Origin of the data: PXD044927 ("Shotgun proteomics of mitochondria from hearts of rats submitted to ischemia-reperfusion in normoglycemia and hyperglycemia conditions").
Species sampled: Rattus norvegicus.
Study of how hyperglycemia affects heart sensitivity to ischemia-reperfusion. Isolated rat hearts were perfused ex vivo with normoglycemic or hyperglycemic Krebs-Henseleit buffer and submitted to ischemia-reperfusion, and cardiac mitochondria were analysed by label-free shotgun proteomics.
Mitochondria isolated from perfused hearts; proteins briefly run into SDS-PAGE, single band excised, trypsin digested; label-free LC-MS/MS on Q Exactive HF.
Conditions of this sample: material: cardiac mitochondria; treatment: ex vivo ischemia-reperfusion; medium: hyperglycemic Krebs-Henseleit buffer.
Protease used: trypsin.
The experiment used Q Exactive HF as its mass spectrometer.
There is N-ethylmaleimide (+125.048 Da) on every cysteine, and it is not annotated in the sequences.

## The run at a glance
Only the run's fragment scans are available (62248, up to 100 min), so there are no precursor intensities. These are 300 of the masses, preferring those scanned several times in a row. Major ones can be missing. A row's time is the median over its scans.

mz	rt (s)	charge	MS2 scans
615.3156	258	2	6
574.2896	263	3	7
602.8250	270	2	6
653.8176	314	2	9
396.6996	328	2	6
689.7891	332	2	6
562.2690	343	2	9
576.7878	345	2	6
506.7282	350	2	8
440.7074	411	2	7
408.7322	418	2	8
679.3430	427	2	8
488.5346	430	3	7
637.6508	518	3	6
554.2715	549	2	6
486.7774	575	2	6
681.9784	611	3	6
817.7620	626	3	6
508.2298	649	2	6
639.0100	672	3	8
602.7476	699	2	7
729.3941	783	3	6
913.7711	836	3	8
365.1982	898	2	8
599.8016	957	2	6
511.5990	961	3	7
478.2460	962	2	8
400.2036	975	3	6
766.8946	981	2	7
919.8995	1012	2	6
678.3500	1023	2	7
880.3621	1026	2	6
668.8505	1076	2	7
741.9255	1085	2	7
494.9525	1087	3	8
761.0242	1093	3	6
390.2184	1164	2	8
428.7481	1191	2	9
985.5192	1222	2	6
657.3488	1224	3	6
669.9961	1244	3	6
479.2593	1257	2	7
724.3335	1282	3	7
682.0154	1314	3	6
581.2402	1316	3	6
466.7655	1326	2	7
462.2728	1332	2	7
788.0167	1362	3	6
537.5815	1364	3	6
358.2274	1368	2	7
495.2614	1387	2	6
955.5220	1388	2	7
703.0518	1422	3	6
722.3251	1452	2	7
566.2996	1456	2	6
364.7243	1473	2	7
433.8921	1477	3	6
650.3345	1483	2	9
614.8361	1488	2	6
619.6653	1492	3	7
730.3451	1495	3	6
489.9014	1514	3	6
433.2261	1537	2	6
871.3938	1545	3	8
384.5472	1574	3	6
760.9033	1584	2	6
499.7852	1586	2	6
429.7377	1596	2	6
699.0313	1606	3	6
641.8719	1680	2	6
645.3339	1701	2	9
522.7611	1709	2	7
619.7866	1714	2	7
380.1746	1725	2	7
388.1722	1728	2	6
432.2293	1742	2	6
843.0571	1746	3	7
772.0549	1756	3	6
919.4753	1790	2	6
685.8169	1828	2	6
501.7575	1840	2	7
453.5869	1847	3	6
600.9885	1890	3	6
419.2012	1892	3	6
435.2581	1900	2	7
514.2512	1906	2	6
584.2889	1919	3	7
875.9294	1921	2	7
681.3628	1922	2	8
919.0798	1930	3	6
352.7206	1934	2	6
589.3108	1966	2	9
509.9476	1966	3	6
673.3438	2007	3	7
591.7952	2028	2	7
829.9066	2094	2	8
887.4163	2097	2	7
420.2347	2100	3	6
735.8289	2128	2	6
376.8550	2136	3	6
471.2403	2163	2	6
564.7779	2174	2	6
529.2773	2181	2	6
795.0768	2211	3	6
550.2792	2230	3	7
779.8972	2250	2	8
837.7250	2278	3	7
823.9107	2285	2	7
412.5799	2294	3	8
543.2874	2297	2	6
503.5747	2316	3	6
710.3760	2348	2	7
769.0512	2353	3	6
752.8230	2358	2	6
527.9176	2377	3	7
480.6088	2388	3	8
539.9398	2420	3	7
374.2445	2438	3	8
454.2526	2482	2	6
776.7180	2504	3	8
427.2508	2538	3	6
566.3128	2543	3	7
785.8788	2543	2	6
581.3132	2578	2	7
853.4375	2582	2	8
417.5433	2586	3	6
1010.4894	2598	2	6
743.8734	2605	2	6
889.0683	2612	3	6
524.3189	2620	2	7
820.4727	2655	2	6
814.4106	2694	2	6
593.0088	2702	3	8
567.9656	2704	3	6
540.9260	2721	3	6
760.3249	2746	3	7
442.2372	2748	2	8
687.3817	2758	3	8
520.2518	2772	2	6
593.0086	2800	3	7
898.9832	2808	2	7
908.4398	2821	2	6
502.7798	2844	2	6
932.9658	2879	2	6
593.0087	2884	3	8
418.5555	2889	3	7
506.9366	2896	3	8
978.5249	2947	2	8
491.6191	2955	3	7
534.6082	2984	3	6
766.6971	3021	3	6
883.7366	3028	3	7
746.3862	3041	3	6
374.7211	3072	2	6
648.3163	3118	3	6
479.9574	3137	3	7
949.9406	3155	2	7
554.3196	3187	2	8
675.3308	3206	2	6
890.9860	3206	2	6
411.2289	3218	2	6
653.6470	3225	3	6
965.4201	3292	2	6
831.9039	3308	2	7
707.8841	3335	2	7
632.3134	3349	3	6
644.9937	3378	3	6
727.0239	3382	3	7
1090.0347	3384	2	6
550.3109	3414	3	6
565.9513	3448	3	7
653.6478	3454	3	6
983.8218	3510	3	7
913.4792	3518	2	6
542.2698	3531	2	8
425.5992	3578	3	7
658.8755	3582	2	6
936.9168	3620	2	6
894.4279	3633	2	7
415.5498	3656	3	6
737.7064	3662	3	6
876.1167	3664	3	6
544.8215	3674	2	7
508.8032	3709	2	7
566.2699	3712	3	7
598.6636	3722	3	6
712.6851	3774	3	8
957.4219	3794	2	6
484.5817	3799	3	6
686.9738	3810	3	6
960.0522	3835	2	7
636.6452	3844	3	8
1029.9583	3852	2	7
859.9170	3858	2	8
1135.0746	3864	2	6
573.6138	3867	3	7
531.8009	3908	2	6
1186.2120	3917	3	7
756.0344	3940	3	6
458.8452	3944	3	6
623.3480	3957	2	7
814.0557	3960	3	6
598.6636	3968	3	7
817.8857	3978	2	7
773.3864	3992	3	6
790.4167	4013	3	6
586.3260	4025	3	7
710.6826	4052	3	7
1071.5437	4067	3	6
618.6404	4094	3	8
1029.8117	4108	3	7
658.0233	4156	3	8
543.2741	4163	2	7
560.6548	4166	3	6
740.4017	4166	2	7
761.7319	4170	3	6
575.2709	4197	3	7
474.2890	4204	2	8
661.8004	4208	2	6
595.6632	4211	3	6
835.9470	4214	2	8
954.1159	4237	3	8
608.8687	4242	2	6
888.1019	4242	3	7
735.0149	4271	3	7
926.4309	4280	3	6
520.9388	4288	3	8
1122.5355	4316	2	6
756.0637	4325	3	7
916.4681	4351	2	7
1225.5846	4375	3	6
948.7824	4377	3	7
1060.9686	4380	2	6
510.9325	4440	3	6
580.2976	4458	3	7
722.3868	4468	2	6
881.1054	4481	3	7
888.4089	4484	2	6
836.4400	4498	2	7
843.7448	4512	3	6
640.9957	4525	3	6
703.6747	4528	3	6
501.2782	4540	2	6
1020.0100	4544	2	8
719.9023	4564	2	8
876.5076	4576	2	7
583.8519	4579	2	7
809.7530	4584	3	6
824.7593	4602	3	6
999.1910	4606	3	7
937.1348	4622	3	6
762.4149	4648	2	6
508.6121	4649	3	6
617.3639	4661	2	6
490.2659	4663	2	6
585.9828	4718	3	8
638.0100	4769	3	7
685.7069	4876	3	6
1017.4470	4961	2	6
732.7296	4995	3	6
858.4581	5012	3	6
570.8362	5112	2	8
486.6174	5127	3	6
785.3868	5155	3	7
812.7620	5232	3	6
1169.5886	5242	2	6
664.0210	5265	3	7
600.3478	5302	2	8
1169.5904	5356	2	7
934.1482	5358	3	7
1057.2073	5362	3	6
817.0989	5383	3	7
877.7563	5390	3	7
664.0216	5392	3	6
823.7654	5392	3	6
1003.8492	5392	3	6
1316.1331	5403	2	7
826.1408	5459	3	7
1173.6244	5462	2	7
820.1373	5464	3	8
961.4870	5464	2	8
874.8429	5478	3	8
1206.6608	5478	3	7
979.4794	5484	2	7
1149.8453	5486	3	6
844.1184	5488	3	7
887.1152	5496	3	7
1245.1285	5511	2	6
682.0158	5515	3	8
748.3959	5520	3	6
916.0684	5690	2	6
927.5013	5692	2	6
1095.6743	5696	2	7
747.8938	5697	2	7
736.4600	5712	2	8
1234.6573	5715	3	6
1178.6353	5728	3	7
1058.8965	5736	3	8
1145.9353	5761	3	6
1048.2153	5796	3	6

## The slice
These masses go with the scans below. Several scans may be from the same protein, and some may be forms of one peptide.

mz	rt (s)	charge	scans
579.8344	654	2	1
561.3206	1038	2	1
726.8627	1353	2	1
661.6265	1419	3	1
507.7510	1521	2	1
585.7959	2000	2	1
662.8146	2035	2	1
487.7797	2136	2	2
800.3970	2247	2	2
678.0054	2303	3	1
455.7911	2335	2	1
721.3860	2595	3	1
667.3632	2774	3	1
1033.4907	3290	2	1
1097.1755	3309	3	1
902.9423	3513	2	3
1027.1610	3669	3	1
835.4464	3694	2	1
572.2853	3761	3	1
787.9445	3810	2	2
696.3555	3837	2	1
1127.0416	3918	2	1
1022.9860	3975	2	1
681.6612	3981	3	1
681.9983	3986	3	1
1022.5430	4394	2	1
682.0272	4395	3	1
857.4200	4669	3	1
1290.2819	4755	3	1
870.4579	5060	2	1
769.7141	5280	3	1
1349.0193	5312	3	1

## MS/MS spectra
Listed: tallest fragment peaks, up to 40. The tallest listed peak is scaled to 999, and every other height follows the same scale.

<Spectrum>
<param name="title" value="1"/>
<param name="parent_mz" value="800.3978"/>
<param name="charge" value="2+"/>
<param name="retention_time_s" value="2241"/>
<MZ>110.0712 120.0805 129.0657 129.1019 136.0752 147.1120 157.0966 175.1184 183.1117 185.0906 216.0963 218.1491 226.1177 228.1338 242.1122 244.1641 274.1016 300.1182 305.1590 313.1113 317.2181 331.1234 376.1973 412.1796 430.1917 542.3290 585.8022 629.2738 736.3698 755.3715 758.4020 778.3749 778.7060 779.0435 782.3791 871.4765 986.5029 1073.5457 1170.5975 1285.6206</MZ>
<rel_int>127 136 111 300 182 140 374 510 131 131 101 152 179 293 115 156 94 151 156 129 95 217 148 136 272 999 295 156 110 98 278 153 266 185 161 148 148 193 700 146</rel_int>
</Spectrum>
Fragment ions: y1 +K at 147.1120, y2 +A at 218.1491, y3 +V at 317.2181, y5 +PQ at 542.3290, y7 +TD at 758.4020, y8 +I at 871.4765, y9 +D at 986.5029, y10 +S at 1073.5457, y11 +P at 1170.5975, y11^2 at 585.8022, y12 +D at 1285.6206, b2 +VG at 157.0966, b3 +A at 228.1338, b5 +SD at 430.1917, b5-18 at 412.1796, a2 at 129.1019, GA internal at 129.0657, PS internal at 185.0906, GAS internal at 216.0963, PQ internal at 226.1177, ASD internal at 274.1016, SDP internal at 300.1182, GASD internal at 331.1234, PSDITD internal at 629.2738
Rank 1: VGASDPSDITDPQVAK (prob. 0.99)
Source protein: Titin (Ttn, A0A8I5ZU83)

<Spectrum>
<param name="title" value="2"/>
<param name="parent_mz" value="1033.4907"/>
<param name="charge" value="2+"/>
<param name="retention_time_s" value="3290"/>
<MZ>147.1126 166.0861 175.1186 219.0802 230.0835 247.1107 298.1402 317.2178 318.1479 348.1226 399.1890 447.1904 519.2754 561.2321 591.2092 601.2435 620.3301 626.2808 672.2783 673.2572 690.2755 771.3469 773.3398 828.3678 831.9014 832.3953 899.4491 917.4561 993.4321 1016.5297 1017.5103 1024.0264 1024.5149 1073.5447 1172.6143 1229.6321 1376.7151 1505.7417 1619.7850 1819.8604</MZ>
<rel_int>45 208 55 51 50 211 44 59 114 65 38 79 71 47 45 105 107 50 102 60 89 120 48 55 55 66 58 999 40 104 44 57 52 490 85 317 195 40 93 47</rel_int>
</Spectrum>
Fragment ions: y1 +K at 147.1126, y3 +AV at 317.2178, y5 +SD at 519.2754, y6 +T at 620.3301, y9 +PAE at 917.4561, y10 +V at 1016.5297, y11 +G at 1073.5447, y12 +V at 1172.6143, y13 +G at 1229.6321, y14 +F at 1376.7151, y15 +E at 1505.7417, y16 +N at 1619.7850, y18 +AE at 1819.8604, b2 +VM(ox) at 247.1107, b3 +A at 318.1479, b4 +E at 447.1904, b5 +N at 561.2321, b6 +E at 690.2755, b9 +FGV at 993.4321, y9-18 at 899.4491, b6-64 at 626.2808, b7-64 at 773.3398, M(ox)A internal at 219.0802, PAE internal at 298.1402, M(ox)AE internal at 348.1226, PAET internal at 399.1890, PAETSD internal at 601.2435
Rank 1: VM(ox)AENEFGVGVPAETSDAVK (prob. 0.99)
Source protein: Titin (Ttn, A0A8I5ZU83)

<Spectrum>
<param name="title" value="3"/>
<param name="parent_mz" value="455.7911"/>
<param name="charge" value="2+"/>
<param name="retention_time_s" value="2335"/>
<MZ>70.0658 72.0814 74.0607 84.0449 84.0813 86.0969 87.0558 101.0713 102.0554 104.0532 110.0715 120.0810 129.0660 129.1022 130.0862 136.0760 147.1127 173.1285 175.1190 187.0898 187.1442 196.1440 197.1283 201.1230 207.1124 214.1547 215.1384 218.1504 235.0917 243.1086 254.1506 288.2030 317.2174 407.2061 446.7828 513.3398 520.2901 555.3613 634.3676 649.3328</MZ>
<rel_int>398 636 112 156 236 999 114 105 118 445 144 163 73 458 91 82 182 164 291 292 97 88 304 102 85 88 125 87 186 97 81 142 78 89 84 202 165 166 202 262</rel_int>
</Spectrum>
Fragment ions: y1 +K at 147.1127, y2 +A at 218.1504, y3 +V at 317.2174, y5 +PV at 513.3398, y1-18 at 129.1022, y1-17 at 130.0862, y2-17 at 201.1230, a1 at 101.0713, a2 at 214.1547, precursor-18^2 at 446.7828, GVP internal at 254.1506, imm P at 70.0658, imm V at 72.0814, imm Q-17 at 84.0449, imm K-17 at 84.0813, imm L/I at 86.0969
Rank 1: QLGVPVVAK (prob. 0.98)
Source protein: Titin (Ttn, A0A8I5ZU83)

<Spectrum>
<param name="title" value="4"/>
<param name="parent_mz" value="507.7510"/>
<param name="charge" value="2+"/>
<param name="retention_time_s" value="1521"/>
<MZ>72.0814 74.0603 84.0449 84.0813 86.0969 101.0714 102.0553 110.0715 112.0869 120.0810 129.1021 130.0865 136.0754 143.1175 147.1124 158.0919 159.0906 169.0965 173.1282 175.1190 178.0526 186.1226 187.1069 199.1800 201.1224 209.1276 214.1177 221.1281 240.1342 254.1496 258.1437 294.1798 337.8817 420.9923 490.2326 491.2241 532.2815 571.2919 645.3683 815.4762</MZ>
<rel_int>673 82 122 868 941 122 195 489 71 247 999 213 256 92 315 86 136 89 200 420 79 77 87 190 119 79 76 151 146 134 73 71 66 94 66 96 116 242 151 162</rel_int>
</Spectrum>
Fragment ions: y1 +K at 147.1124, y4 +PCV at 571.2919, b2 +VN at 214.1177, y1-18 at 129.1021, y1-17 at 130.0865, a2 at 186.1226, imm V at 72.0814, imm T at 74.0603, imm E-18 at 84.0449, imm K-17 at 84.0813, imm E at 102.0553
Rank 1: VNTEPCVK (prob. 0.90)
Source protein: Titin (Ttn, A0A8I5ZU83)

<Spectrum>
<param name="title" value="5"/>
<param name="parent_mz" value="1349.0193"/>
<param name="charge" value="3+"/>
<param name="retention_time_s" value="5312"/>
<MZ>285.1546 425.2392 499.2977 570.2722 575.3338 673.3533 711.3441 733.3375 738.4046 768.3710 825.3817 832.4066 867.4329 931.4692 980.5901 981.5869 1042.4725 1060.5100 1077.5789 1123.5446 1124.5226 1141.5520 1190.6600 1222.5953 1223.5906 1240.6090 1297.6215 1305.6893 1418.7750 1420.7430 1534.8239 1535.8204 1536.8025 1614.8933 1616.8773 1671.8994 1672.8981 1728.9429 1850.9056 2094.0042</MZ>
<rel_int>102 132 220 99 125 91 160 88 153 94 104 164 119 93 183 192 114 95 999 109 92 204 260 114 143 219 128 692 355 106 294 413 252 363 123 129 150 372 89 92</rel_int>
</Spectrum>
Fragment ions: y5 at 575.3338, y6 +Y at 738.4046, y7 +E at 867.4329, y9 +PL at 1077.5789, y10 +L at 1190.6600, y11 +D at 1305.6893, y12 +I at 1418.7750, y14 +PV at 1614.8933, y15 +G at 1671.8994, y16 +G at 1728.9429, b3 +NAV at 285.1546, b11 at 1042.4725, b12 +V at 1141.5520, b13 +V at 1240.6090, b14 +G at 1297.6215, b8-18 at 711.3441, b12-18 at 1123.5446, b12-17 at 1124.5226, b13-18 at 1222.5953, b13-17 at 1223.5906, PVID internal at 425.2392, PLEYTE internal at 733.3375, y15 M+1 at 1672.8981
Rank 1: NAVGSVSNPSEVVGPITCIDSYGGPVIDLPLEYTEVVK via the M+2 peak (prob. 0.90)
Source protein: Titin (Ttn, A0A8I5ZU83)

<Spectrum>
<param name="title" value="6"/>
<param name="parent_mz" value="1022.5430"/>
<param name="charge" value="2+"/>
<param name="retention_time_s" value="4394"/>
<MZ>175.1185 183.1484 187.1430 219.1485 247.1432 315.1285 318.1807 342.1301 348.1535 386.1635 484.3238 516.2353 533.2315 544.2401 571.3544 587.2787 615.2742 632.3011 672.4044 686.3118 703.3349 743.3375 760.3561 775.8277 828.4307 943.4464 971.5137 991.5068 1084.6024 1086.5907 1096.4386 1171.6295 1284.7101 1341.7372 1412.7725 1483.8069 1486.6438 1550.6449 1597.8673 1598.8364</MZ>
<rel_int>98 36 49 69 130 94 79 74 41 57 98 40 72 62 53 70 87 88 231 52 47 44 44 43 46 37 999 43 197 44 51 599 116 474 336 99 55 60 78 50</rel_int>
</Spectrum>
Fragment ions: y1 +R at 175.1185, y4 +PLV at 484.3238, y5 +S at 571.3544, y6 +T at 672.4044, y9 +PSD at 971.5137, y10 +L at 1084.6024, y11 +S at 1171.6295, y12 +L at 1284.7101, y13 +G at 1341.7372, y14 +A at 1412.7725, y15 +A at 1483.8069, y16 +N at 1597.8673, b2 +VF at 247.1432, b3 +A at 318.1807, b6 +ENA at 632.3011, b7 +A at 703.3349, b8 +G at 760.3561, b5-17 at 544.2401, b6-17 at 615.2742, b7-17 at 686.3118, b8-17 at 743.3375, b10-17 at 943.4464, a2 at 219.1485, AEN internal at 315.1285, FAE internal at 348.1535, AENA internal at 386.1635
Rank 1: VFAENAAGLSLPSDTSPLVR (prob. 0.99)
Source protein: Titin (Ttn, A0A8I5ZU83)

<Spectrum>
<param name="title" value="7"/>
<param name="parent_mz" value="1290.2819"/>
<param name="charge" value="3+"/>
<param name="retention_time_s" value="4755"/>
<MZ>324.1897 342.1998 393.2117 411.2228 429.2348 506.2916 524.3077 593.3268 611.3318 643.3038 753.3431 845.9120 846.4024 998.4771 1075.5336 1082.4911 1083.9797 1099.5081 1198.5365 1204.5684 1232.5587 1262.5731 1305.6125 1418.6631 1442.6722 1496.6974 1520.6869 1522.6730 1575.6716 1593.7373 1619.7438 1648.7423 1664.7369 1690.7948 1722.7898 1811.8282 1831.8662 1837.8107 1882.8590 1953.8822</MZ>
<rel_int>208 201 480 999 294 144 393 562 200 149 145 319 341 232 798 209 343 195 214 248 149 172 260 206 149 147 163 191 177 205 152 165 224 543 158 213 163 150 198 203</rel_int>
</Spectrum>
Fragment ions: no assignments
Rank 1: unidentified

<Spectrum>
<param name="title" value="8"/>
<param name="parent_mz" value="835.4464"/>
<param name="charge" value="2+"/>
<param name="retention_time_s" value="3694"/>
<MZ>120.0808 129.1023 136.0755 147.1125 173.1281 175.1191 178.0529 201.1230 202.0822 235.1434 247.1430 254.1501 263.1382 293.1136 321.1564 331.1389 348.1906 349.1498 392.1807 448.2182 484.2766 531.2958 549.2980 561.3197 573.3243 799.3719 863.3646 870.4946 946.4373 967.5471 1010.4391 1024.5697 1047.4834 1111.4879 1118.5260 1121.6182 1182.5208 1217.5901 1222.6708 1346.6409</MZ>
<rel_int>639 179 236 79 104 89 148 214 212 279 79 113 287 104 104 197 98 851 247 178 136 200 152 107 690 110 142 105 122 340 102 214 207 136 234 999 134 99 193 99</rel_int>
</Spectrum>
Fragment ions: y1 +K at 147.1125, y5 at 573.3243, y8 +PSI at 870.4946, y9 +P at 967.5471, y9^2 at 484.2766, y10 +G at 1024.5697, y11 +P at 1121.6182, y11^2 at 561.3197, y12 +T at 1222.6708, b2 +NS at 202.0822, b3 +F at 349.1498, b4 +V at 448.2182, y1-18 at 129.1023, b3-18 at 331.1389, a3 at 321.1564, VT-28 internal at 173.1281, VT internal at 201.1230, FV internal at 247.1430, FVT internal at 348.1906, imm F at 120.0808
Rank 1: NSFVTPGPPSIPEVTK (prob. 0.99)
Source protein: Titin (Ttn, A0A8I5ZU83)

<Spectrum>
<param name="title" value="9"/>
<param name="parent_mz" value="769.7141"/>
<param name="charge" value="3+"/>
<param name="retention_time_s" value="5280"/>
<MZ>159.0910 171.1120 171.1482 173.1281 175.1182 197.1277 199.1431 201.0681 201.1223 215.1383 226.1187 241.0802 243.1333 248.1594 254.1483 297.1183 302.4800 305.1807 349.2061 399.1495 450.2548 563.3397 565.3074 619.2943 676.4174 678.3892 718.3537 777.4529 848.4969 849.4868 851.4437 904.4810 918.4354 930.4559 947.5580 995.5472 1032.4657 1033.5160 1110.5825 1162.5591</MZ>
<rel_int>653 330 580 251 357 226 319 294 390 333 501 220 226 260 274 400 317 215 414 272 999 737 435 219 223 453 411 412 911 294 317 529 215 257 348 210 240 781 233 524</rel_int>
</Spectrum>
Fragment ions: y2 +TK at 248.1594, y3 +T at 349.2061, y4 +T at 450.2548, y5 +I at 563.3397, y6 +I at 676.4174, y7 +C at 904.4810, y8 +E at 1033.5160, y9 +E at 1162.5591, b2 +VV at 199.1431, b5 +WSM(ox) at 619.2943, b6 +V at 718.3537, b8 +AE at 918.4354, b9 +N at 1032.4657, a2 at 171.1482, VA internal at 171.1120, IT-18 internal at 197.1277, IT internal at 215.1383, LE internal at 243.1333, imm W at 159.0910
Rank 1: VVWSM(ox)VAENLEECIITTTK (prob. 0.99)
Source protein: Titin (Ttn, A0A8I5ZU83)

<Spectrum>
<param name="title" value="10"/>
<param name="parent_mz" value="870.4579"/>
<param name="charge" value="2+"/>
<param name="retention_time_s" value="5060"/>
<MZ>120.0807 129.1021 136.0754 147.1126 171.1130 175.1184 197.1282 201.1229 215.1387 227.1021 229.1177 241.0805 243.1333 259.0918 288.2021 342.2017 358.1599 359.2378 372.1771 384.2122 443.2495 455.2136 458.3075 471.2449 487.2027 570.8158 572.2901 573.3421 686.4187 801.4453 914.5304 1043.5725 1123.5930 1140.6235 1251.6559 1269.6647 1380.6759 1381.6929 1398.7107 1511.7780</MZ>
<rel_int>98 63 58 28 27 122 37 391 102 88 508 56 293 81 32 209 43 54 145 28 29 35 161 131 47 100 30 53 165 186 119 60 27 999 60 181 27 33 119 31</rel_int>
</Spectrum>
Fragment ions: y1 +R at 175.1184, y2 +L at 288.2021, y3 +A at 359.2378, y4 +V at 458.3075, y6 +LD at 686.4187, y7 +D at 801.4453, y8 +I at 914.5304, y9 +E at 1043.5725, y10 +P at 1140.6235, y10^2 at 570.8158, y11 +E at 1269.6647, y12 +E at 1398.7107, b2 +DI at 229.1177, b3 +L at 342.2017, b4 +E at 471.2449, y10-17 at 1123.5930, y11-18 at 1251.6559, a2 at 201.1229, a4 at 443.2495, VA internal at 171.1130, LE-28 internal at 215.1387, EP internal at 227.1021, EE-18 internal at 241.0805, LE internal at 243.1333, EE internal at 259.0918, EID internal at 358.1599, LEE internal at 372.1771, PEID internal at 455.2136
Rank 1: DILEEPEIDLDVALR (prob. 0.99)
Source protein: Titin (Ttn, A0A8I5ZU83)

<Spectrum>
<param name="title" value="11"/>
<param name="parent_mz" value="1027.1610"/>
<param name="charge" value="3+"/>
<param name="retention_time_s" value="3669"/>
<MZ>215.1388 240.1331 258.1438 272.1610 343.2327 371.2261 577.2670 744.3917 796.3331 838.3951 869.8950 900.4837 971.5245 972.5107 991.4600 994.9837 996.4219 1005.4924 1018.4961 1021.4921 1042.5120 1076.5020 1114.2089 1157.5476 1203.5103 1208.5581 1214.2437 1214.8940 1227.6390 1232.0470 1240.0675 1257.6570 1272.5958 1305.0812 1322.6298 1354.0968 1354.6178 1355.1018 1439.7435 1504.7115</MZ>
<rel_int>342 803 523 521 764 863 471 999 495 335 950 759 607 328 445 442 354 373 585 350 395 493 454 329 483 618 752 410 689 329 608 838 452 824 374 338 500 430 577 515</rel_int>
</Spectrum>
Fragment ions: y8 at 744.3917, y10 +GV at 900.4837, y11 +A at 971.5245, y24^2 at 1240.0675, y26^2 +VE at 1354.0968, b3 +VTG at 258.1438, b4 +L at 371.2261, b3-18 at 240.1331, a4 at 343.2327, TGL internal at 272.1610
Rank 1: VTGLVEGNEYEFHVM(ox)AENAAGVGPASGISR via the M+2 peak (prob. 0.50); VTGLVEGNEYEFHVM(ox)AEN(deam)AAGVGPASGISR via the M+1 peak (prob. 0.05); something unlisted (prob. 0.45)
The extra dalton could be deamidation or an isotope peak.
Source protein: Titin (Ttn, A0A8I5ZU83), if the peptide is right

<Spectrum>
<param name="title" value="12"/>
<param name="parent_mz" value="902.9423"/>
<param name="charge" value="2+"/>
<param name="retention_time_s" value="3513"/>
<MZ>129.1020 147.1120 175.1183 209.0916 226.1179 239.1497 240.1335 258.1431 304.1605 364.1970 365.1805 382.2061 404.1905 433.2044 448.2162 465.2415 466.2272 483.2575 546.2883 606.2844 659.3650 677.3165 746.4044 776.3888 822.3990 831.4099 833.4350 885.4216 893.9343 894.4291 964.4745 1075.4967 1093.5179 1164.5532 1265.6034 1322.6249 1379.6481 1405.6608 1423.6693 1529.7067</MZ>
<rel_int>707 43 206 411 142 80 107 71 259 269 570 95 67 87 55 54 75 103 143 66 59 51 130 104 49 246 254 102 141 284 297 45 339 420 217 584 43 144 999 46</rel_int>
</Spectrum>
Fragment ions: y1 +R at 175.1183, y13 at 1529.7067, b7^2 at 382.2061, y7-18^2 at 448.2162, b9-18^2 at 466.2272, precursor-18^2 at 893.9343, precursor-17^2 at 894.4291
Rank 1: FKTTGLDEGLEYEFR (prob. 0.55); something unlisted (prob. 0.45)
Source protein: Titin (Ttn, A0A8I5ZU83), if the peptide is right

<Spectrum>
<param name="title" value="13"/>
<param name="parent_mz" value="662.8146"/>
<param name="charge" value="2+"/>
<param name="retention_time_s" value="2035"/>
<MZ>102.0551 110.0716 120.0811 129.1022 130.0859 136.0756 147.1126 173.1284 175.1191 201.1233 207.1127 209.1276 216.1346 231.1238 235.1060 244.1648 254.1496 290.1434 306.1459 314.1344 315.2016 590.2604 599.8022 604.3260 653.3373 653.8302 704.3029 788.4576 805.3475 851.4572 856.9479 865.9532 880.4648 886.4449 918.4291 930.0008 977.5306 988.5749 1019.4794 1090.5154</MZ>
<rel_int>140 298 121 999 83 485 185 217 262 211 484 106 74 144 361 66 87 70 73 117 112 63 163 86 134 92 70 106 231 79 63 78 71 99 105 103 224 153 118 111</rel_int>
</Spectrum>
Fragment ions: y1 +K at 147.1126, y4 +NCT at 590.2604, y5 +N at 704.3029, y6 +T at 805.3475, y7 +I at 918.4291, y8 +T at 1019.4794, y9 +A at 1090.5154, b2 +AY at 235.1060, b3 +A at 306.1459, y1-18 at 129.1022, y1-17 at 130.0859, a2 at 207.1127, imm Y at 136.0756
Rank 1: AYATITNNCTK (prob. 0.99)
Source protein: Titin (Ttn, A0A8I5ZU83)

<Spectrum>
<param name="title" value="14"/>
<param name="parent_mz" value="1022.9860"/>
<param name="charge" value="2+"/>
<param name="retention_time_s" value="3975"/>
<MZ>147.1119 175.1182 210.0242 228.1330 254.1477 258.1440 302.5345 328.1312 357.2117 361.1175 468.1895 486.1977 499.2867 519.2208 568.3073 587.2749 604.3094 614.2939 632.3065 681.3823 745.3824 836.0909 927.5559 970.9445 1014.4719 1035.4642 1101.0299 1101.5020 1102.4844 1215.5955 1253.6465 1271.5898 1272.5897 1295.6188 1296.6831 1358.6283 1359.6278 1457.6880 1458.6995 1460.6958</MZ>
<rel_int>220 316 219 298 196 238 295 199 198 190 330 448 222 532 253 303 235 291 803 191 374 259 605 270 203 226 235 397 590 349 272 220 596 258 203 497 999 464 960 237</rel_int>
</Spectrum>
Fragment ions: y1 +R at 175.1182, y8 at 1014.4719, y9 +S at 1101.5020, y11 +GL at 1271.5898, y12 +S at 1358.6283, y13 +V at 1457.6880, b2 +VC at 328.1312, b4 +SA at 486.1977, b4-18 at 468.1895, SAV internal at 258.1440, SAVV internal at 357.2117, y11 M+1 at 1272.5897, y12 M+1 at 1359.6278, y13 M+1 at 1458.6995
Rank 1: VCSAVVSGLSSGQEYQFR via the M+3 peak (prob. 0.80); VCSAVVSGLSSGQEYQ(deam)FR via the M+2 peak (prob. 0.05)
The extra dalton could be deamidation or an isotope peak.
Source protein: Titin (Ttn, A0A8I5ZU83)

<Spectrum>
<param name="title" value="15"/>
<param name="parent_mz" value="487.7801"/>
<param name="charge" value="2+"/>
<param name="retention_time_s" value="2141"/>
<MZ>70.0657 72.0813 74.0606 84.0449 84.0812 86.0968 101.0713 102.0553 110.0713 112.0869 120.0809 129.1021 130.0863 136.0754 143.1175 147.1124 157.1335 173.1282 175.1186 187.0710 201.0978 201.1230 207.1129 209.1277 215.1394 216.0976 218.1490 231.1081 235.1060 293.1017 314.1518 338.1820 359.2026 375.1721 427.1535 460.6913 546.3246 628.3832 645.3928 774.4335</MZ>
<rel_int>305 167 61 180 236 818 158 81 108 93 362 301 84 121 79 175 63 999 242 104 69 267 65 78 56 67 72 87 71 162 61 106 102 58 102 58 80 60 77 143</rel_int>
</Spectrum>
Fragment ions: y1 +K at 147.1124, y2 +A at 218.1490, y5 +TNI at 546.3246, y6 +V at 645.3928, y7 +E at 774.4335, b2 +SL at 201.1230, y1-18 at 129.1021, y1-17 at 130.0863, a2 at 173.1282, TN internal at 216.0976, imm V at 72.0813, imm T at 74.0606, imm E-18 at 84.0449, imm K-17 at 84.0812, imm L/I at 86.0968, imm E at 102.0553
Rank 1: SLEVTNIAK (prob. 0.99)
Source protein: Titin (Ttn, A0A8I5ZU83)

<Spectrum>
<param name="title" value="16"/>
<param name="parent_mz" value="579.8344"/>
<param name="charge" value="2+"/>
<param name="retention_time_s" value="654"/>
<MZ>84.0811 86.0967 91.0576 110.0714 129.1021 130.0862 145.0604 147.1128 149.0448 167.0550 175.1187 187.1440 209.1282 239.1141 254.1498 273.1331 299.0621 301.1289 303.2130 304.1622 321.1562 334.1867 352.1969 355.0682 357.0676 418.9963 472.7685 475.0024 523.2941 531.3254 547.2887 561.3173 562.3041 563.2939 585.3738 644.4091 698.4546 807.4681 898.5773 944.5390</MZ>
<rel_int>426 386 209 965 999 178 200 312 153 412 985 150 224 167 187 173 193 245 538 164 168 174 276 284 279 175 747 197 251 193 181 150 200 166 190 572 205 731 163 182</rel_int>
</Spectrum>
Fragment ions: y1 +R at 175.1187, y2 +K at 303.2130, y4 +VE at 531.3254, y5 +I at 644.4091, y6 +Y at 807.4681, y7 +H at 944.5390, y7^2 at 472.7685, y8^2 +T at 523.2941, b3 +ITH at 352.1969, b3-18 at 334.1867, a2 at 187.1440, TH internal at 239.1141, HY-28 internal at 273.1331, HY internal at 301.1289, imm K-17 at 84.0811, imm L/I at 86.0967, imm H at 110.0714
Rank 1: ITHYIVEKR (prob. 0.99)
Source protein: Titin (Ttn, A0A8I5ZU83)

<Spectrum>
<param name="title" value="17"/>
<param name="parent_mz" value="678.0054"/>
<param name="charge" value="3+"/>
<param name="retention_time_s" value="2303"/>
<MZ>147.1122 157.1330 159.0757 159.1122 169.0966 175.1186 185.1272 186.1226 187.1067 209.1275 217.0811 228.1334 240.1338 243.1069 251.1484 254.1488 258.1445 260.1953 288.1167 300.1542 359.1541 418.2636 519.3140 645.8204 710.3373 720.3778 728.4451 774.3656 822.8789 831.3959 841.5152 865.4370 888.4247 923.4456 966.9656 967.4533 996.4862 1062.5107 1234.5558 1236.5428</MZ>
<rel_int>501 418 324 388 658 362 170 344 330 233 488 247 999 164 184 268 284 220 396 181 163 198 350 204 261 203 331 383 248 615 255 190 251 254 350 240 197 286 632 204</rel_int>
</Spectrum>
Fragment ions: y1 +K at 147.1122, y2 +I at 260.1953, y4 +GT at 418.2636, y5 +T at 519.3140, y9 at 1062.5107, y11 +GD at 1234.5558, y13^2 +GK at 710.3373, y15^2 +GA at 774.3656, y16^2 +N at 831.3959, y18^2 +AI at 923.4456, y19^2 +S at 966.9656, b2 +VS at 187.1067, b3 +A at 258.1445, y16-17^2 at 822.8789, b2-18 at 169.0966, b3-18 at 240.1338, a2 at 159.1122, AI-28 internal at 157.1330, SA internal at 159.0757, AI internal at 185.1272, GK internal at 186.1226, IN internal at 228.1334, NGA internal at 243.1069
Rank 1: VSAINGAGKGDSCEVTGTIK (prob. 0.99)
Source protein: Titin (Ttn, A0A8I5ZU83)

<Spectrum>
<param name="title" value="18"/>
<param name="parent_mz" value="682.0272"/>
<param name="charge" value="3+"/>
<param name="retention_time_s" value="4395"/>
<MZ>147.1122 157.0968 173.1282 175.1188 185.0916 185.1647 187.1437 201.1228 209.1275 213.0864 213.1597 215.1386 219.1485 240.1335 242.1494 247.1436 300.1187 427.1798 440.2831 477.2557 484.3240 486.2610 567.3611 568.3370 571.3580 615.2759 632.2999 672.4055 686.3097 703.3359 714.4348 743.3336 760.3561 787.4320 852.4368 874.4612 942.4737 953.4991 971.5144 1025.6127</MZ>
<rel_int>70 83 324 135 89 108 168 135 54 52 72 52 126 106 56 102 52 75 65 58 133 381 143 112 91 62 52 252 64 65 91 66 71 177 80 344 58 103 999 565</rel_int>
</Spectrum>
The same neutral mass as scan 6, at another charge and at about the same time. Shared peaks include that scan's b6, b7, b8, y1, y4, y5, y6 and y9.
Fragment ions: y1 +R at 175.1188, y4 +PLV at 484.3240, y5 +S at 571.3580, y6 +T at 672.4055, y7 +D at 787.4320, y8 +S at 874.4612, y9 +P at 971.5144, y9^2 at 486.2610, b2 +VF at 247.1436, b6 at 632.2999, b7 +A at 703.3359, b8 +G at 760.3561, y9-18 at 953.4991, y9-18^2 at 477.2557, b6-17 at 615.2759, b7-17 at 686.3097, b8-17 at 743.3336, b10-18 at 942.4737, a2 at 219.1485, PS-28 internal at 157.0968, LS-28 internal at 173.1282, PS internal at 185.0916, LV-28 internal at 185.1647, LS internal at 201.1228, LV internal at 213.1597, AGL internal at 242.1494, PSD internal at 300.1187
Rank 1: VFAENAAGLSLPSDTSPLVR (prob. 0.99)
Source protein: Titin (Ttn, A0A8I5ZU83)

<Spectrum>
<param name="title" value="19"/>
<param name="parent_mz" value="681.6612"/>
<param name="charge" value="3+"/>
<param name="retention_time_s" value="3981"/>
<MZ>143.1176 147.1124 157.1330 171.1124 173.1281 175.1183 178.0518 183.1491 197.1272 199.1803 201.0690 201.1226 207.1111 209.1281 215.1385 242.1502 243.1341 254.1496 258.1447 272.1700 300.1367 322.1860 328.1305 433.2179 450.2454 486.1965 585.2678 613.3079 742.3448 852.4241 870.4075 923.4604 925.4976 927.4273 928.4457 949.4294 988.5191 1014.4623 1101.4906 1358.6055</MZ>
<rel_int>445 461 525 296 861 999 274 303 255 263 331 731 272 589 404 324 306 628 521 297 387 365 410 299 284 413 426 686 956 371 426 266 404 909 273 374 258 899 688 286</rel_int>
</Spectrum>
Fragment ions: y1 +R at 175.1183, y2 +F at 322.1860, y3 +Q at 450.2454, y4 +Y at 613.3079, y5 +E at 742.3448, y6 +Q at 870.4075, y7 +G at 927.4273, y8 +S at 1014.4623, y9 +S at 1101.4906, b2 +VC at 328.1305, b4 +SA at 486.1965, b5 +V at 585.2678, y3-17 at 433.2179, b9-18 at 923.4604, a2 at 300.1367, AV-28 internal at 143.1176, AV internal at 171.1124, LS-28 internal at 173.1281, LS internal at 201.1226, SAV internal at 258.1447
Rank 1: VCSAVVSGLSSGQEYQFR via the M+1 peak (prob. 0.99)
Source protein: Titin (Ttn, A0A8I5ZU83)

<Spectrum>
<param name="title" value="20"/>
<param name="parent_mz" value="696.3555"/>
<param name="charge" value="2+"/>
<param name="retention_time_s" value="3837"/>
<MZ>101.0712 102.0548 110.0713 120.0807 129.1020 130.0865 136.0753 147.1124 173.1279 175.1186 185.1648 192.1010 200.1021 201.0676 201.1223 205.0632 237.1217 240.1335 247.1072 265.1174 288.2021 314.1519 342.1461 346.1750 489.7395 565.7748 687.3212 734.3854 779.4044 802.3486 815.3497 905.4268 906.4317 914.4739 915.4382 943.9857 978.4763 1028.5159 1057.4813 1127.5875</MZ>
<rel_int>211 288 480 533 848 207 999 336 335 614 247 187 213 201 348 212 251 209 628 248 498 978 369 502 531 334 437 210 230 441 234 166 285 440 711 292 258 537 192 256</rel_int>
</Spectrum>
Fragment ions: y1 +R at 175.1186, y5 at 687.3212, y6 +D at 802.3486, y7 +L at 915.4382, y8 +I at 1028.5159, y9 +V at 1127.5875, b2 +YT at 265.1174, b2-18 at 247.1072, b3-18 at 346.1750, a2 at 237.1217, imm Y at 136.0753
Rank 1: YTVILDNAVCR (prob. 0.99)
Source protein: Titin (Ttn, A0A8I5ZU83)

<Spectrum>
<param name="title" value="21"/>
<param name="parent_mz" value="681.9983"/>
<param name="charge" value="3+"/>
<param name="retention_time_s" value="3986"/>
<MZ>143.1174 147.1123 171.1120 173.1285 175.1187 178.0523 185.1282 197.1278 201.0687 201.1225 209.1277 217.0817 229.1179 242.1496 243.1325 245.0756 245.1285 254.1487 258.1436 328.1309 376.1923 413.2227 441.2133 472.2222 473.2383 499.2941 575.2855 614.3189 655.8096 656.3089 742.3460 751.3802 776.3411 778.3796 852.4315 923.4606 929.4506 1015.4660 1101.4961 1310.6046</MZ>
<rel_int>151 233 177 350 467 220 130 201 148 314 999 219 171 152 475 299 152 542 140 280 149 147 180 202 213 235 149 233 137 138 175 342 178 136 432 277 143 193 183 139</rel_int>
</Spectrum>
Fragment ions: y1 +R at 175.1187, y5 at 742.3460, y9 at 1101.4961, b2 +VC at 328.1309, b9-18 at 923.4606
Rank 1: VCSAVVSGLSSGQEYQFR via the M+2 peak (prob. 0.60); something unlisted (prob. 0.40)
Source protein: Titin (Ttn, A0A8I5ZU83), if the peptide is right

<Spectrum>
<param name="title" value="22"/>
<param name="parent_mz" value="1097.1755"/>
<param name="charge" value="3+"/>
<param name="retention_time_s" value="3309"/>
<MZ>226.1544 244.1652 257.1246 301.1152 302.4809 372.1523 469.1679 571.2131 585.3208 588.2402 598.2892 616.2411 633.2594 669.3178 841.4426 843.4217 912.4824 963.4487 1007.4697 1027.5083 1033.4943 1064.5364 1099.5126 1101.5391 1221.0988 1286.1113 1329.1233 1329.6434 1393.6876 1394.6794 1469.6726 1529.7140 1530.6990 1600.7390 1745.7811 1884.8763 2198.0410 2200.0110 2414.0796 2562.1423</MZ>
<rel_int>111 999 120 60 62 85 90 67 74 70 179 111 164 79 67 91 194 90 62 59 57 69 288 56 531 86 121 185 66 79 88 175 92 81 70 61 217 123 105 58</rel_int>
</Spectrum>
Fragment ions: y2 +PK at 244.1652, y8 at 841.4426, y9 +A at 912.4824, y10 +D at 1027.5083, y21^2 at 1064.5364, y24^2 +PSE at 1221.0988, y26^2 +SE at 1329.1233, b3 +NAA at 257.1246, b4 +D at 372.1523, b6 +NF at 633.2594, y2-18 at 226.1544, b5-17 at 469.1679, b6-17 at 616.2411, ADN internal at 301.1152
Rank 1: NAADNFSEPSESSGAITARDEIDAPNASLDPK (prob. 0.90)
Source protein: Titin (Ttn, A0A8I5ZU83)

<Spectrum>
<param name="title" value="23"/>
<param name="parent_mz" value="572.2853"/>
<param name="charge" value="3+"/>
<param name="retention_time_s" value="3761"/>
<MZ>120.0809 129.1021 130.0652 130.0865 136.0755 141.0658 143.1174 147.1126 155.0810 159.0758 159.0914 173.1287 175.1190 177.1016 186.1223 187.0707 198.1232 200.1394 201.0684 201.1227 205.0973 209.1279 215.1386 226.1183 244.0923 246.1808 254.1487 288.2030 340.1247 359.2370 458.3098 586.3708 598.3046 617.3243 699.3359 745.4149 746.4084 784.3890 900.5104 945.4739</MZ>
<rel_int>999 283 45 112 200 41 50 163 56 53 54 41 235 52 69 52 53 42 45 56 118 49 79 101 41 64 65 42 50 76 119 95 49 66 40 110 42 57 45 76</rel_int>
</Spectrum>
Fragment ions: y1 +K at 147.1126, y2 +V at 246.1808, y3^2 +V at 173.1287, y8 at 945.4739, y10^2 +HI at 598.3046, y12^2 +SD at 699.3359, y14^2 +GI at 784.3890, b2 +FG at 205.0973, y1-18 at 129.1021, y1-17 at 130.0865, a2 at 177.1016, SA-18 internal at 141.0658, SA internal at 159.0758, IS internal at 201.1227, SDH internal at 340.1247, imm F at 120.0809
Rank 1: FGISDHIDSACVVVK (prob. 0.99)
Source protein: Titin (Ttn, A0A8I5ZU83)

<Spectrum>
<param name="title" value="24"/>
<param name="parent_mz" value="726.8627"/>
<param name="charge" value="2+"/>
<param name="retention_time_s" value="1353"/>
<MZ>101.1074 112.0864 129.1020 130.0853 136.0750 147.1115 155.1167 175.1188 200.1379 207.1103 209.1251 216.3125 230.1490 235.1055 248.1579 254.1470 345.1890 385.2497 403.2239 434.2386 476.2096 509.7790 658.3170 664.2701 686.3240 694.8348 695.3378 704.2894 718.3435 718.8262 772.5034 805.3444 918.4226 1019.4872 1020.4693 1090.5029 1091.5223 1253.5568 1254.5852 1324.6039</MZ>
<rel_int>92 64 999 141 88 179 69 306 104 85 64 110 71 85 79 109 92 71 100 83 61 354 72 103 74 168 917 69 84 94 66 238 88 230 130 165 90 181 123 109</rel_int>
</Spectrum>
Compared with scan 13, the neutral mass is about 128.10 Da heavier. Shared peaks include that scan's y1, y5, y6, y7, y8 and y9. Moved by the same mass: scan 13's b3 to 434.2386 (b4 here).
Fragment ions: y1 +K at 147.1115, y2 +T at 248.1579, y3 +C at 476.2096, y5 +NN at 704.2894, y6 +T at 805.3444, y7 +I at 918.4226, y8 +T at 1019.4872, y9 +A at 1090.5029, y10 +Y at 1253.5568, y11 +A at 1324.6039, b2 +KA at 200.1379, b4 +YA at 434.2386, y1-18 at 129.1020, y1-17 at 130.0853, y2-18 at 230.1490, b3-18 at 345.1890, a1 at 101.1074, precursor-17^2 at 718.3435, imm Y at 136.0750
Rank 1: KAYATITNNCTK (prob. 0.99)
Source protein: Titin (Ttn, A0A8I5ZU83)

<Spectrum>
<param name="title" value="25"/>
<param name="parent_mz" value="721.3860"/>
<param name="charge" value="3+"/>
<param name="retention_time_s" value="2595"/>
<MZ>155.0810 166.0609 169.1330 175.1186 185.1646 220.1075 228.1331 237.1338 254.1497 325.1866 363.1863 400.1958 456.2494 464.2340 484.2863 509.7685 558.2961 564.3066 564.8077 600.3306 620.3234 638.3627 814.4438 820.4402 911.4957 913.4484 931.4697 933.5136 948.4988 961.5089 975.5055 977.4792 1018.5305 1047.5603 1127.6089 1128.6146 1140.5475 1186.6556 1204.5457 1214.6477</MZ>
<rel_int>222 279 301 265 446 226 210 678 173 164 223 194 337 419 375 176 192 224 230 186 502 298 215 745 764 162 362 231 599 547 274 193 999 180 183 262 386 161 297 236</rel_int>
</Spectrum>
Fragment ions: y3 +SEK at 363.1863, y4 +T at 464.2340, y6 +GV at 620.3234, y8 +VT at 820.4402, y9 +Q at 948.4988, y10 +V at 1047.5603, y19^2 at 975.5055, b4 at 484.2863, b6 +PG at 638.3627, b9 +PPE at 961.5089, b10 +G at 1018.5305, b10^2 at 509.7685, b11^2 +P at 558.2961, b12 +V at 1214.6477, y9-17 at 931.4697, a2 at 185.1646, a9 at 933.5136, a12 at 1186.6556, PG internal at 155.0810, VQ internal at 228.1331, GPV internal at 254.1497, PVQ internal at 325.1866
Rank 1: VLDRPGPPEGPVQVTGVTSEK (prob. 0.99)
Source protein: Titin (Ttn, A0A8I5ZU83)

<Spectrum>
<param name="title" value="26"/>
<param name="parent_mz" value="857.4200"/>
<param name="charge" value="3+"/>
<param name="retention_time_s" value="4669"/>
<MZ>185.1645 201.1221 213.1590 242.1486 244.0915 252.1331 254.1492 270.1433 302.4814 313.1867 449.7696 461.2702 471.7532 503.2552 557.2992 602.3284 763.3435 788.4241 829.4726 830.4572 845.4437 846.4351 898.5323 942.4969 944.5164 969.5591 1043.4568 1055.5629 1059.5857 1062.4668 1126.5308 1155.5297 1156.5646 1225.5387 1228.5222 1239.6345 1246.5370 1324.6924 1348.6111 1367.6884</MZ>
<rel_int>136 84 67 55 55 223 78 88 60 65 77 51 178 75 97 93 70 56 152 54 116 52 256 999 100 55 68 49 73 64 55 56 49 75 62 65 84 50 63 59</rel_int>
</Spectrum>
Fragment ions: y4 at 503.2552, y4^2 at 252.1331, y5 +V at 602.3284, y7 +SV at 788.4241, y8 +G at 845.4437, y9 +P at 942.4969, y9^2 at 471.7532, b11 at 1246.5370, b9-17 at 1043.4568, b11-18 at 1228.5222, PAT internal at 270.1433
Rank 1: ICAFNTEGVGEPATIPGSVVAQER (prob. 0.90)
Source protein: Titin (Ttn, A0A8I5ZU83)

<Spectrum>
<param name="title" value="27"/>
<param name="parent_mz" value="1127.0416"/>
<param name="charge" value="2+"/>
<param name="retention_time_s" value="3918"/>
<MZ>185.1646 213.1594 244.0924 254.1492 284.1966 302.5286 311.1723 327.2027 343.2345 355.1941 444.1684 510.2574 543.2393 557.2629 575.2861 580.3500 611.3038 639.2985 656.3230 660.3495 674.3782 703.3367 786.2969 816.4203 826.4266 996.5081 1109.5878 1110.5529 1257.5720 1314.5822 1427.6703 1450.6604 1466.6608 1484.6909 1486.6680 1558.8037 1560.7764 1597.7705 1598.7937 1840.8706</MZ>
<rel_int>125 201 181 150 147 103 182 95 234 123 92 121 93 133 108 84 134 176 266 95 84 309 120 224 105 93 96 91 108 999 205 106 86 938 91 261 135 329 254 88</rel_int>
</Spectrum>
Fragment ions: y3 +PVK at 343.2345, y6 +TTE at 674.3782, y10 at 1257.5720, y11 +G at 1314.5822, y12 +I at 1427.6703, y13 +G at 1484.6909, y14 +I at 1597.7705, y16 +NE at 1840.8706, b2 +VL at 213.1594, b3 +A at 284.1966, b6 +ENE at 656.3230, b8 +IG at 826.4266, b13 at 1450.6604, y13-18 at 1466.6608, b5-17 at 510.2574, b6-17 at 639.2985, a2 at 185.1646, EN internal at 244.0924, AENE internal at 444.1684, PCETTE internal at 786.2969
Rank 1: VLAENEIGIGEPCETTEPVK (prob. 0.90)
Source protein: Titin (Ttn, A0A8I5ZU83)

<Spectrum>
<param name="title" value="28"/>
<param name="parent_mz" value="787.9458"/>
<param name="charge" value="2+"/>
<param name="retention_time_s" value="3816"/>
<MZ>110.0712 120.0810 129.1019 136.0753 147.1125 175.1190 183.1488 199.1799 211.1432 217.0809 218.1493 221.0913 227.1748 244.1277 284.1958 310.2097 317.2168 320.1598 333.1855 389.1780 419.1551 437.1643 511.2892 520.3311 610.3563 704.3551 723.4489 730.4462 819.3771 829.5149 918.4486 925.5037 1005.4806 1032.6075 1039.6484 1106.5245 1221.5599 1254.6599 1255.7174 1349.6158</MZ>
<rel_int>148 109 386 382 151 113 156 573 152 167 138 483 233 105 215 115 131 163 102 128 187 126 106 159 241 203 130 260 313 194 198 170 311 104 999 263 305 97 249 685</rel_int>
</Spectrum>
Fragment ions: y1 +K at 147.1125, y2 +A at 218.1493, y3 +V at 317.2168, y7 at 730.4462, y8 +V at 829.5149, y10 +PL at 1039.6484, y10^2 at 520.3311, y12 +SE at 1255.7174, b2 +YG at 221.0913, b3 +V at 320.1598, y1-18 at 129.1019, b4-18 at 389.1780, GVS internal at 244.1277, PLV internal at 310.2097, PLVSN internal at 511.2892, PLVSNV internal at 610.3563, imm Y at 136.0753
Rank 1: YGVSEPLVSNVIVAK (prob. 0.99)
Source protein: Titin (Ttn, A0A8I5ZU83)
Likely co-fragmented peptide: ILGADTSVDLEETGR, charge 2, m/z 788.40; its peaks: y1 at 175.1190, b2 at 227.1748, b3 at 284.1958, y3 at 333.1855, y6 at 704.3551, y7 at 819.3771, y8 at 918.4486, y9 at 1005.4806, y10 at 1106.5245, y11 at 1221.5599, y13 at 1349.6158

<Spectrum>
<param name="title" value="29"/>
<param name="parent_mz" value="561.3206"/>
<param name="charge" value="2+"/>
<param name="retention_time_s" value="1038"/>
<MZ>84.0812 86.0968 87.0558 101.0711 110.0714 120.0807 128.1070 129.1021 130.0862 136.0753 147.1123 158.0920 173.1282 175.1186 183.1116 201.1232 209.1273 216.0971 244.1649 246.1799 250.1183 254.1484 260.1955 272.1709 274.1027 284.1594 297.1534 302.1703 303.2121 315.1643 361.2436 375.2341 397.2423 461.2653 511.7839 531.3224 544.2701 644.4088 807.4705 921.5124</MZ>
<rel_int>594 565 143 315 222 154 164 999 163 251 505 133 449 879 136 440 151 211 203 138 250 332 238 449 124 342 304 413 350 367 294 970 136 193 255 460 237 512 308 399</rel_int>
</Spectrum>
Fragment ions: y1 +R at 175.1186, y2 +K at 303.2121, y4 +VE at 531.3224, y5 +I at 644.4088, y6 +Y at 807.4705, y7 +N at 921.5124, y7^2 at 461.2653, y8^2 +T at 511.7839, b2 +VT at 201.1232, b3 +N at 315.1643, y1-17 at 158.0920, b2-18 at 183.1116, b3-18 at 297.1534, a2 at 173.1282, TN internal at 216.0971, imm K-17 at 84.0812, imm L/I at 86.0968, imm N at 87.0558, imm Y at 136.0753
Rank 1: VTNYIVEKR (prob. 0.99)
Source protein: Titin (Ttn, A0A8I5ZU83)

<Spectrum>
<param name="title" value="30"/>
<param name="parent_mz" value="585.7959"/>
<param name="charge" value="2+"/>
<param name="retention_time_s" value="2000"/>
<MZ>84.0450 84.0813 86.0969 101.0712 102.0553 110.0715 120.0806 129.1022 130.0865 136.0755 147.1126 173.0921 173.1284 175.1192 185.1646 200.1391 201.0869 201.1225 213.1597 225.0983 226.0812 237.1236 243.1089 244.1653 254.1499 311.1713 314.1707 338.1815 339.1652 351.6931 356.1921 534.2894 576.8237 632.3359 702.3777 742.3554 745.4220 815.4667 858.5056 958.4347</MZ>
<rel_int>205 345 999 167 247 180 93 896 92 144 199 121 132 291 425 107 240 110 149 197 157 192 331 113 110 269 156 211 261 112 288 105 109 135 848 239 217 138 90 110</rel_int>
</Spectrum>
Fragment ions: y1 +K at 147.1126, y6 at 742.3554, y8 +DT at 958.4347, b2 +VL at 213.1597, y1-18 at 129.1022, y1-17 at 130.0865, a2 at 185.1646, imm Q-17 at 84.0450, imm K-17 at 84.0813, imm L/I at 86.0969, imm Q at 101.0712
Rank 1: VLDTPAACQK (prob. 0.90)
Source protein: Titin (Ttn, A0A8I5ZU83)
Likely co-fragmented peptide: AELLLEEAKR, charge 2, m/z 586.34; its peaks: y1 at 175.1192, b2 at 201.0869, b3 at 314.1707, y5 at 632.3359, y6 at 745.4220, y7 at 858.5056

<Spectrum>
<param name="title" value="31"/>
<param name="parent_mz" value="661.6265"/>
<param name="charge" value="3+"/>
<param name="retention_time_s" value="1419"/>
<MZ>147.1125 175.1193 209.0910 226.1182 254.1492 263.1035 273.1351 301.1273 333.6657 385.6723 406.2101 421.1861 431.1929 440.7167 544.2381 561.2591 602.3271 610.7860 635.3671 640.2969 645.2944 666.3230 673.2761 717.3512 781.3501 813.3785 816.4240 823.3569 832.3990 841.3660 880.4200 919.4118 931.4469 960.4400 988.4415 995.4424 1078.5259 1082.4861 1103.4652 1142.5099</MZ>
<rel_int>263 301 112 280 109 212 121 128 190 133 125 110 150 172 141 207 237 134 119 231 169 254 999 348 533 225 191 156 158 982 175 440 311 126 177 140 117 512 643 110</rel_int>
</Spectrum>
Fragment ions: y1 +K at 147.1125, y5 at 666.3230, y5^2 at 333.6657, y6 +D at 781.3501, y7 +V at 880.4200, y7^2 at 440.7167, y8 +D at 995.4424, y9 +F at 1142.5099, b4 at 544.2381, b5 +E at 673.2761, b6^2 +P at 385.6723, b7 +A at 841.3660, b7^2 at 421.1861, b8 +F at 988.4415, b9 +D at 1103.4652, y5-64 at 602.3271, y6-64 at 717.3512, y7-64 at 816.4240, y8-64 at 931.4469, b7-18 at 823.3569, a7 at 813.3785, a8 at 960.4400, precursor-64^3 at 640.2969, FD internal at 263.1035, PAFD internal at 431.1929
Rank 1: EREEEPAFDVDSEM(ox)RK (prob. 0.90)
Source protein: Titin (Ttn, A0A8I5ZU83)

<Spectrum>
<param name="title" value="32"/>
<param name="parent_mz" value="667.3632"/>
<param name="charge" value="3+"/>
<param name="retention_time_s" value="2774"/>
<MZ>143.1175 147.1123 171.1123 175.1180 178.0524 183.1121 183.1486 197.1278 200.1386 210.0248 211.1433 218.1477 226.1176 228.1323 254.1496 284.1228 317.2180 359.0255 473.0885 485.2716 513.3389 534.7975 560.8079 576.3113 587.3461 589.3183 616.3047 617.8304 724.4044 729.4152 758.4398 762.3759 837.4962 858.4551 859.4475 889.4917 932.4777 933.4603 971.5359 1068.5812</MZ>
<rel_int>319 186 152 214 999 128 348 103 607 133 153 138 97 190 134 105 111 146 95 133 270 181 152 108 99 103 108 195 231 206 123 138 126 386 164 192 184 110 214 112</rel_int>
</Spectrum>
Fragment ions: y1 +K at 147.1123, y2 +A at 218.1477, y3 +V at 317.2180, y5 +PV at 513.3389, y7 +SE at 729.4152, y8 +E at 858.4551, y9 +L at 971.5359, y10 +P at 1068.5812, y10^2 at 534.7975, b2 +AV at 171.1123, b5 +NKY at 576.3113, b9 at 932.4777, y2-18 at 200.1386, b6-17 at 616.3047, a2 at 143.1175, GIG internal at 228.1323, GEP internal at 284.1228
Rank 1: AVNKYGIGEPLESEPVVAK (prob. 0.99)
Source protein: Titin (Ttn, A0A8I5ZU83)

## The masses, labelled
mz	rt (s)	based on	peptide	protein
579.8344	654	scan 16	ITHYIVEKR	Ttn
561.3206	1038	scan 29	VTNYIVEKR	Ttn
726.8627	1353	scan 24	KAYATITNNCTK	Ttn
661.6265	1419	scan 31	EREEEPAFDVDSEM(ox)RK	Ttn
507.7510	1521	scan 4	VNTEPCVK	Ttn
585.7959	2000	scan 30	VLDTPAACQK	Ttn
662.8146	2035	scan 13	AYATITNNCTK	Ttn
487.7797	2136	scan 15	SLEVTNIAK	Ttn
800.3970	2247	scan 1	VGASDPSDITDPQVAK	Ttn
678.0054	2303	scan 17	VSAINGAGKGDSCEVTGTIK	Ttn
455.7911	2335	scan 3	QLGVPVVAK	Ttn
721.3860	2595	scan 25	VLDRPGPPEGPVQVTGVTSEK	Ttn
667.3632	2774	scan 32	AVNKYGIGEPLESEPVVAK	Ttn
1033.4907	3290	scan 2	VM(ox)AENEFGVGVPAETSDAVK	Ttn
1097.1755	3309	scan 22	NAADNFSEPSESSGAITARDEIDAPNASLDPK	Ttn
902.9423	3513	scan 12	FKTTGLDEGLEYEFR (uncertain)	Ttn, if the peptide is right
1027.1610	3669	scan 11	VTGLVEGNEYEFHVM(ox)AENAAGVGPASGISR via the M+2 peak (uncertain)	Ttn, if the peptide is right
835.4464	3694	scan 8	NSFVTPGPPSIPEVTK	Ttn
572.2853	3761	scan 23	FGISDHIDSACVVVK	Ttn
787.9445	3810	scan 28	YGVSEPLVSNVIVAK	Ttn
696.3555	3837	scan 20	YTVILDNAVCR	Ttn
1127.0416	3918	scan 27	VLAENEIGIGEPCETTEPVK	Ttn
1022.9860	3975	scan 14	VCSAVVSGLSSGQEYQFR via the M+3 peak (uncertain)	Ttn
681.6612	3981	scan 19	VCSAVVSGLSSGQEYQFR via the M+1 peak	Ttn
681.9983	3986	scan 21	VCSAVVSGLSSGQEYQFR via the M+2 peak (uncertain)	Ttn, if the peptide is right
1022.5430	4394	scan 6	VFAENAAGLSLPSDTSPLVR	Ttn
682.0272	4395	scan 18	VFAENAAGLSLPSDTSPLVR	Ttn
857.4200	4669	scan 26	ICAFNTEGVGEPATIPGSVVAQER	Ttn
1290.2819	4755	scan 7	unknown	-
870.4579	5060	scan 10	DILEEPEIDLDVALR	Ttn
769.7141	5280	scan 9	VVWSM(ox)VAENLEECIITTTK	Ttn
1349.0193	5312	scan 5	NAVGSVSNPSEVVGPITCIDSYGGPVIDLPLEYTEVVK via the M+2 peak	Ttn

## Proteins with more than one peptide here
- Scans 1, 2, 3, 4, 5, 6, 8, 9, 10, 13, 14, 15, 16, 17, 18, 19, 20, 22, 23, 24, 25, 26, 27, 28, 29, 30, 31 and 32: 26 peptides of Titin (Ttn, A0A8I5ZU83). These scans cover residues 17171-17191, 17280-17288, 17645-17664, 17723-17740, 18137-18168, 18534-18557, 18686-18694, 18699-18710, 18837-18845, 19513-19532, 19619-19650, 20106-20120, 20302-20339, 20454-20462, 20467-20485, 20498-20532, 20720-20734, 20818-20827, 20895-20914, 21090-21100, 21193-21207, 21759-21766 and 21784-21803 of its 26931 residues. Scans 11, 12 and 21 may belong here too.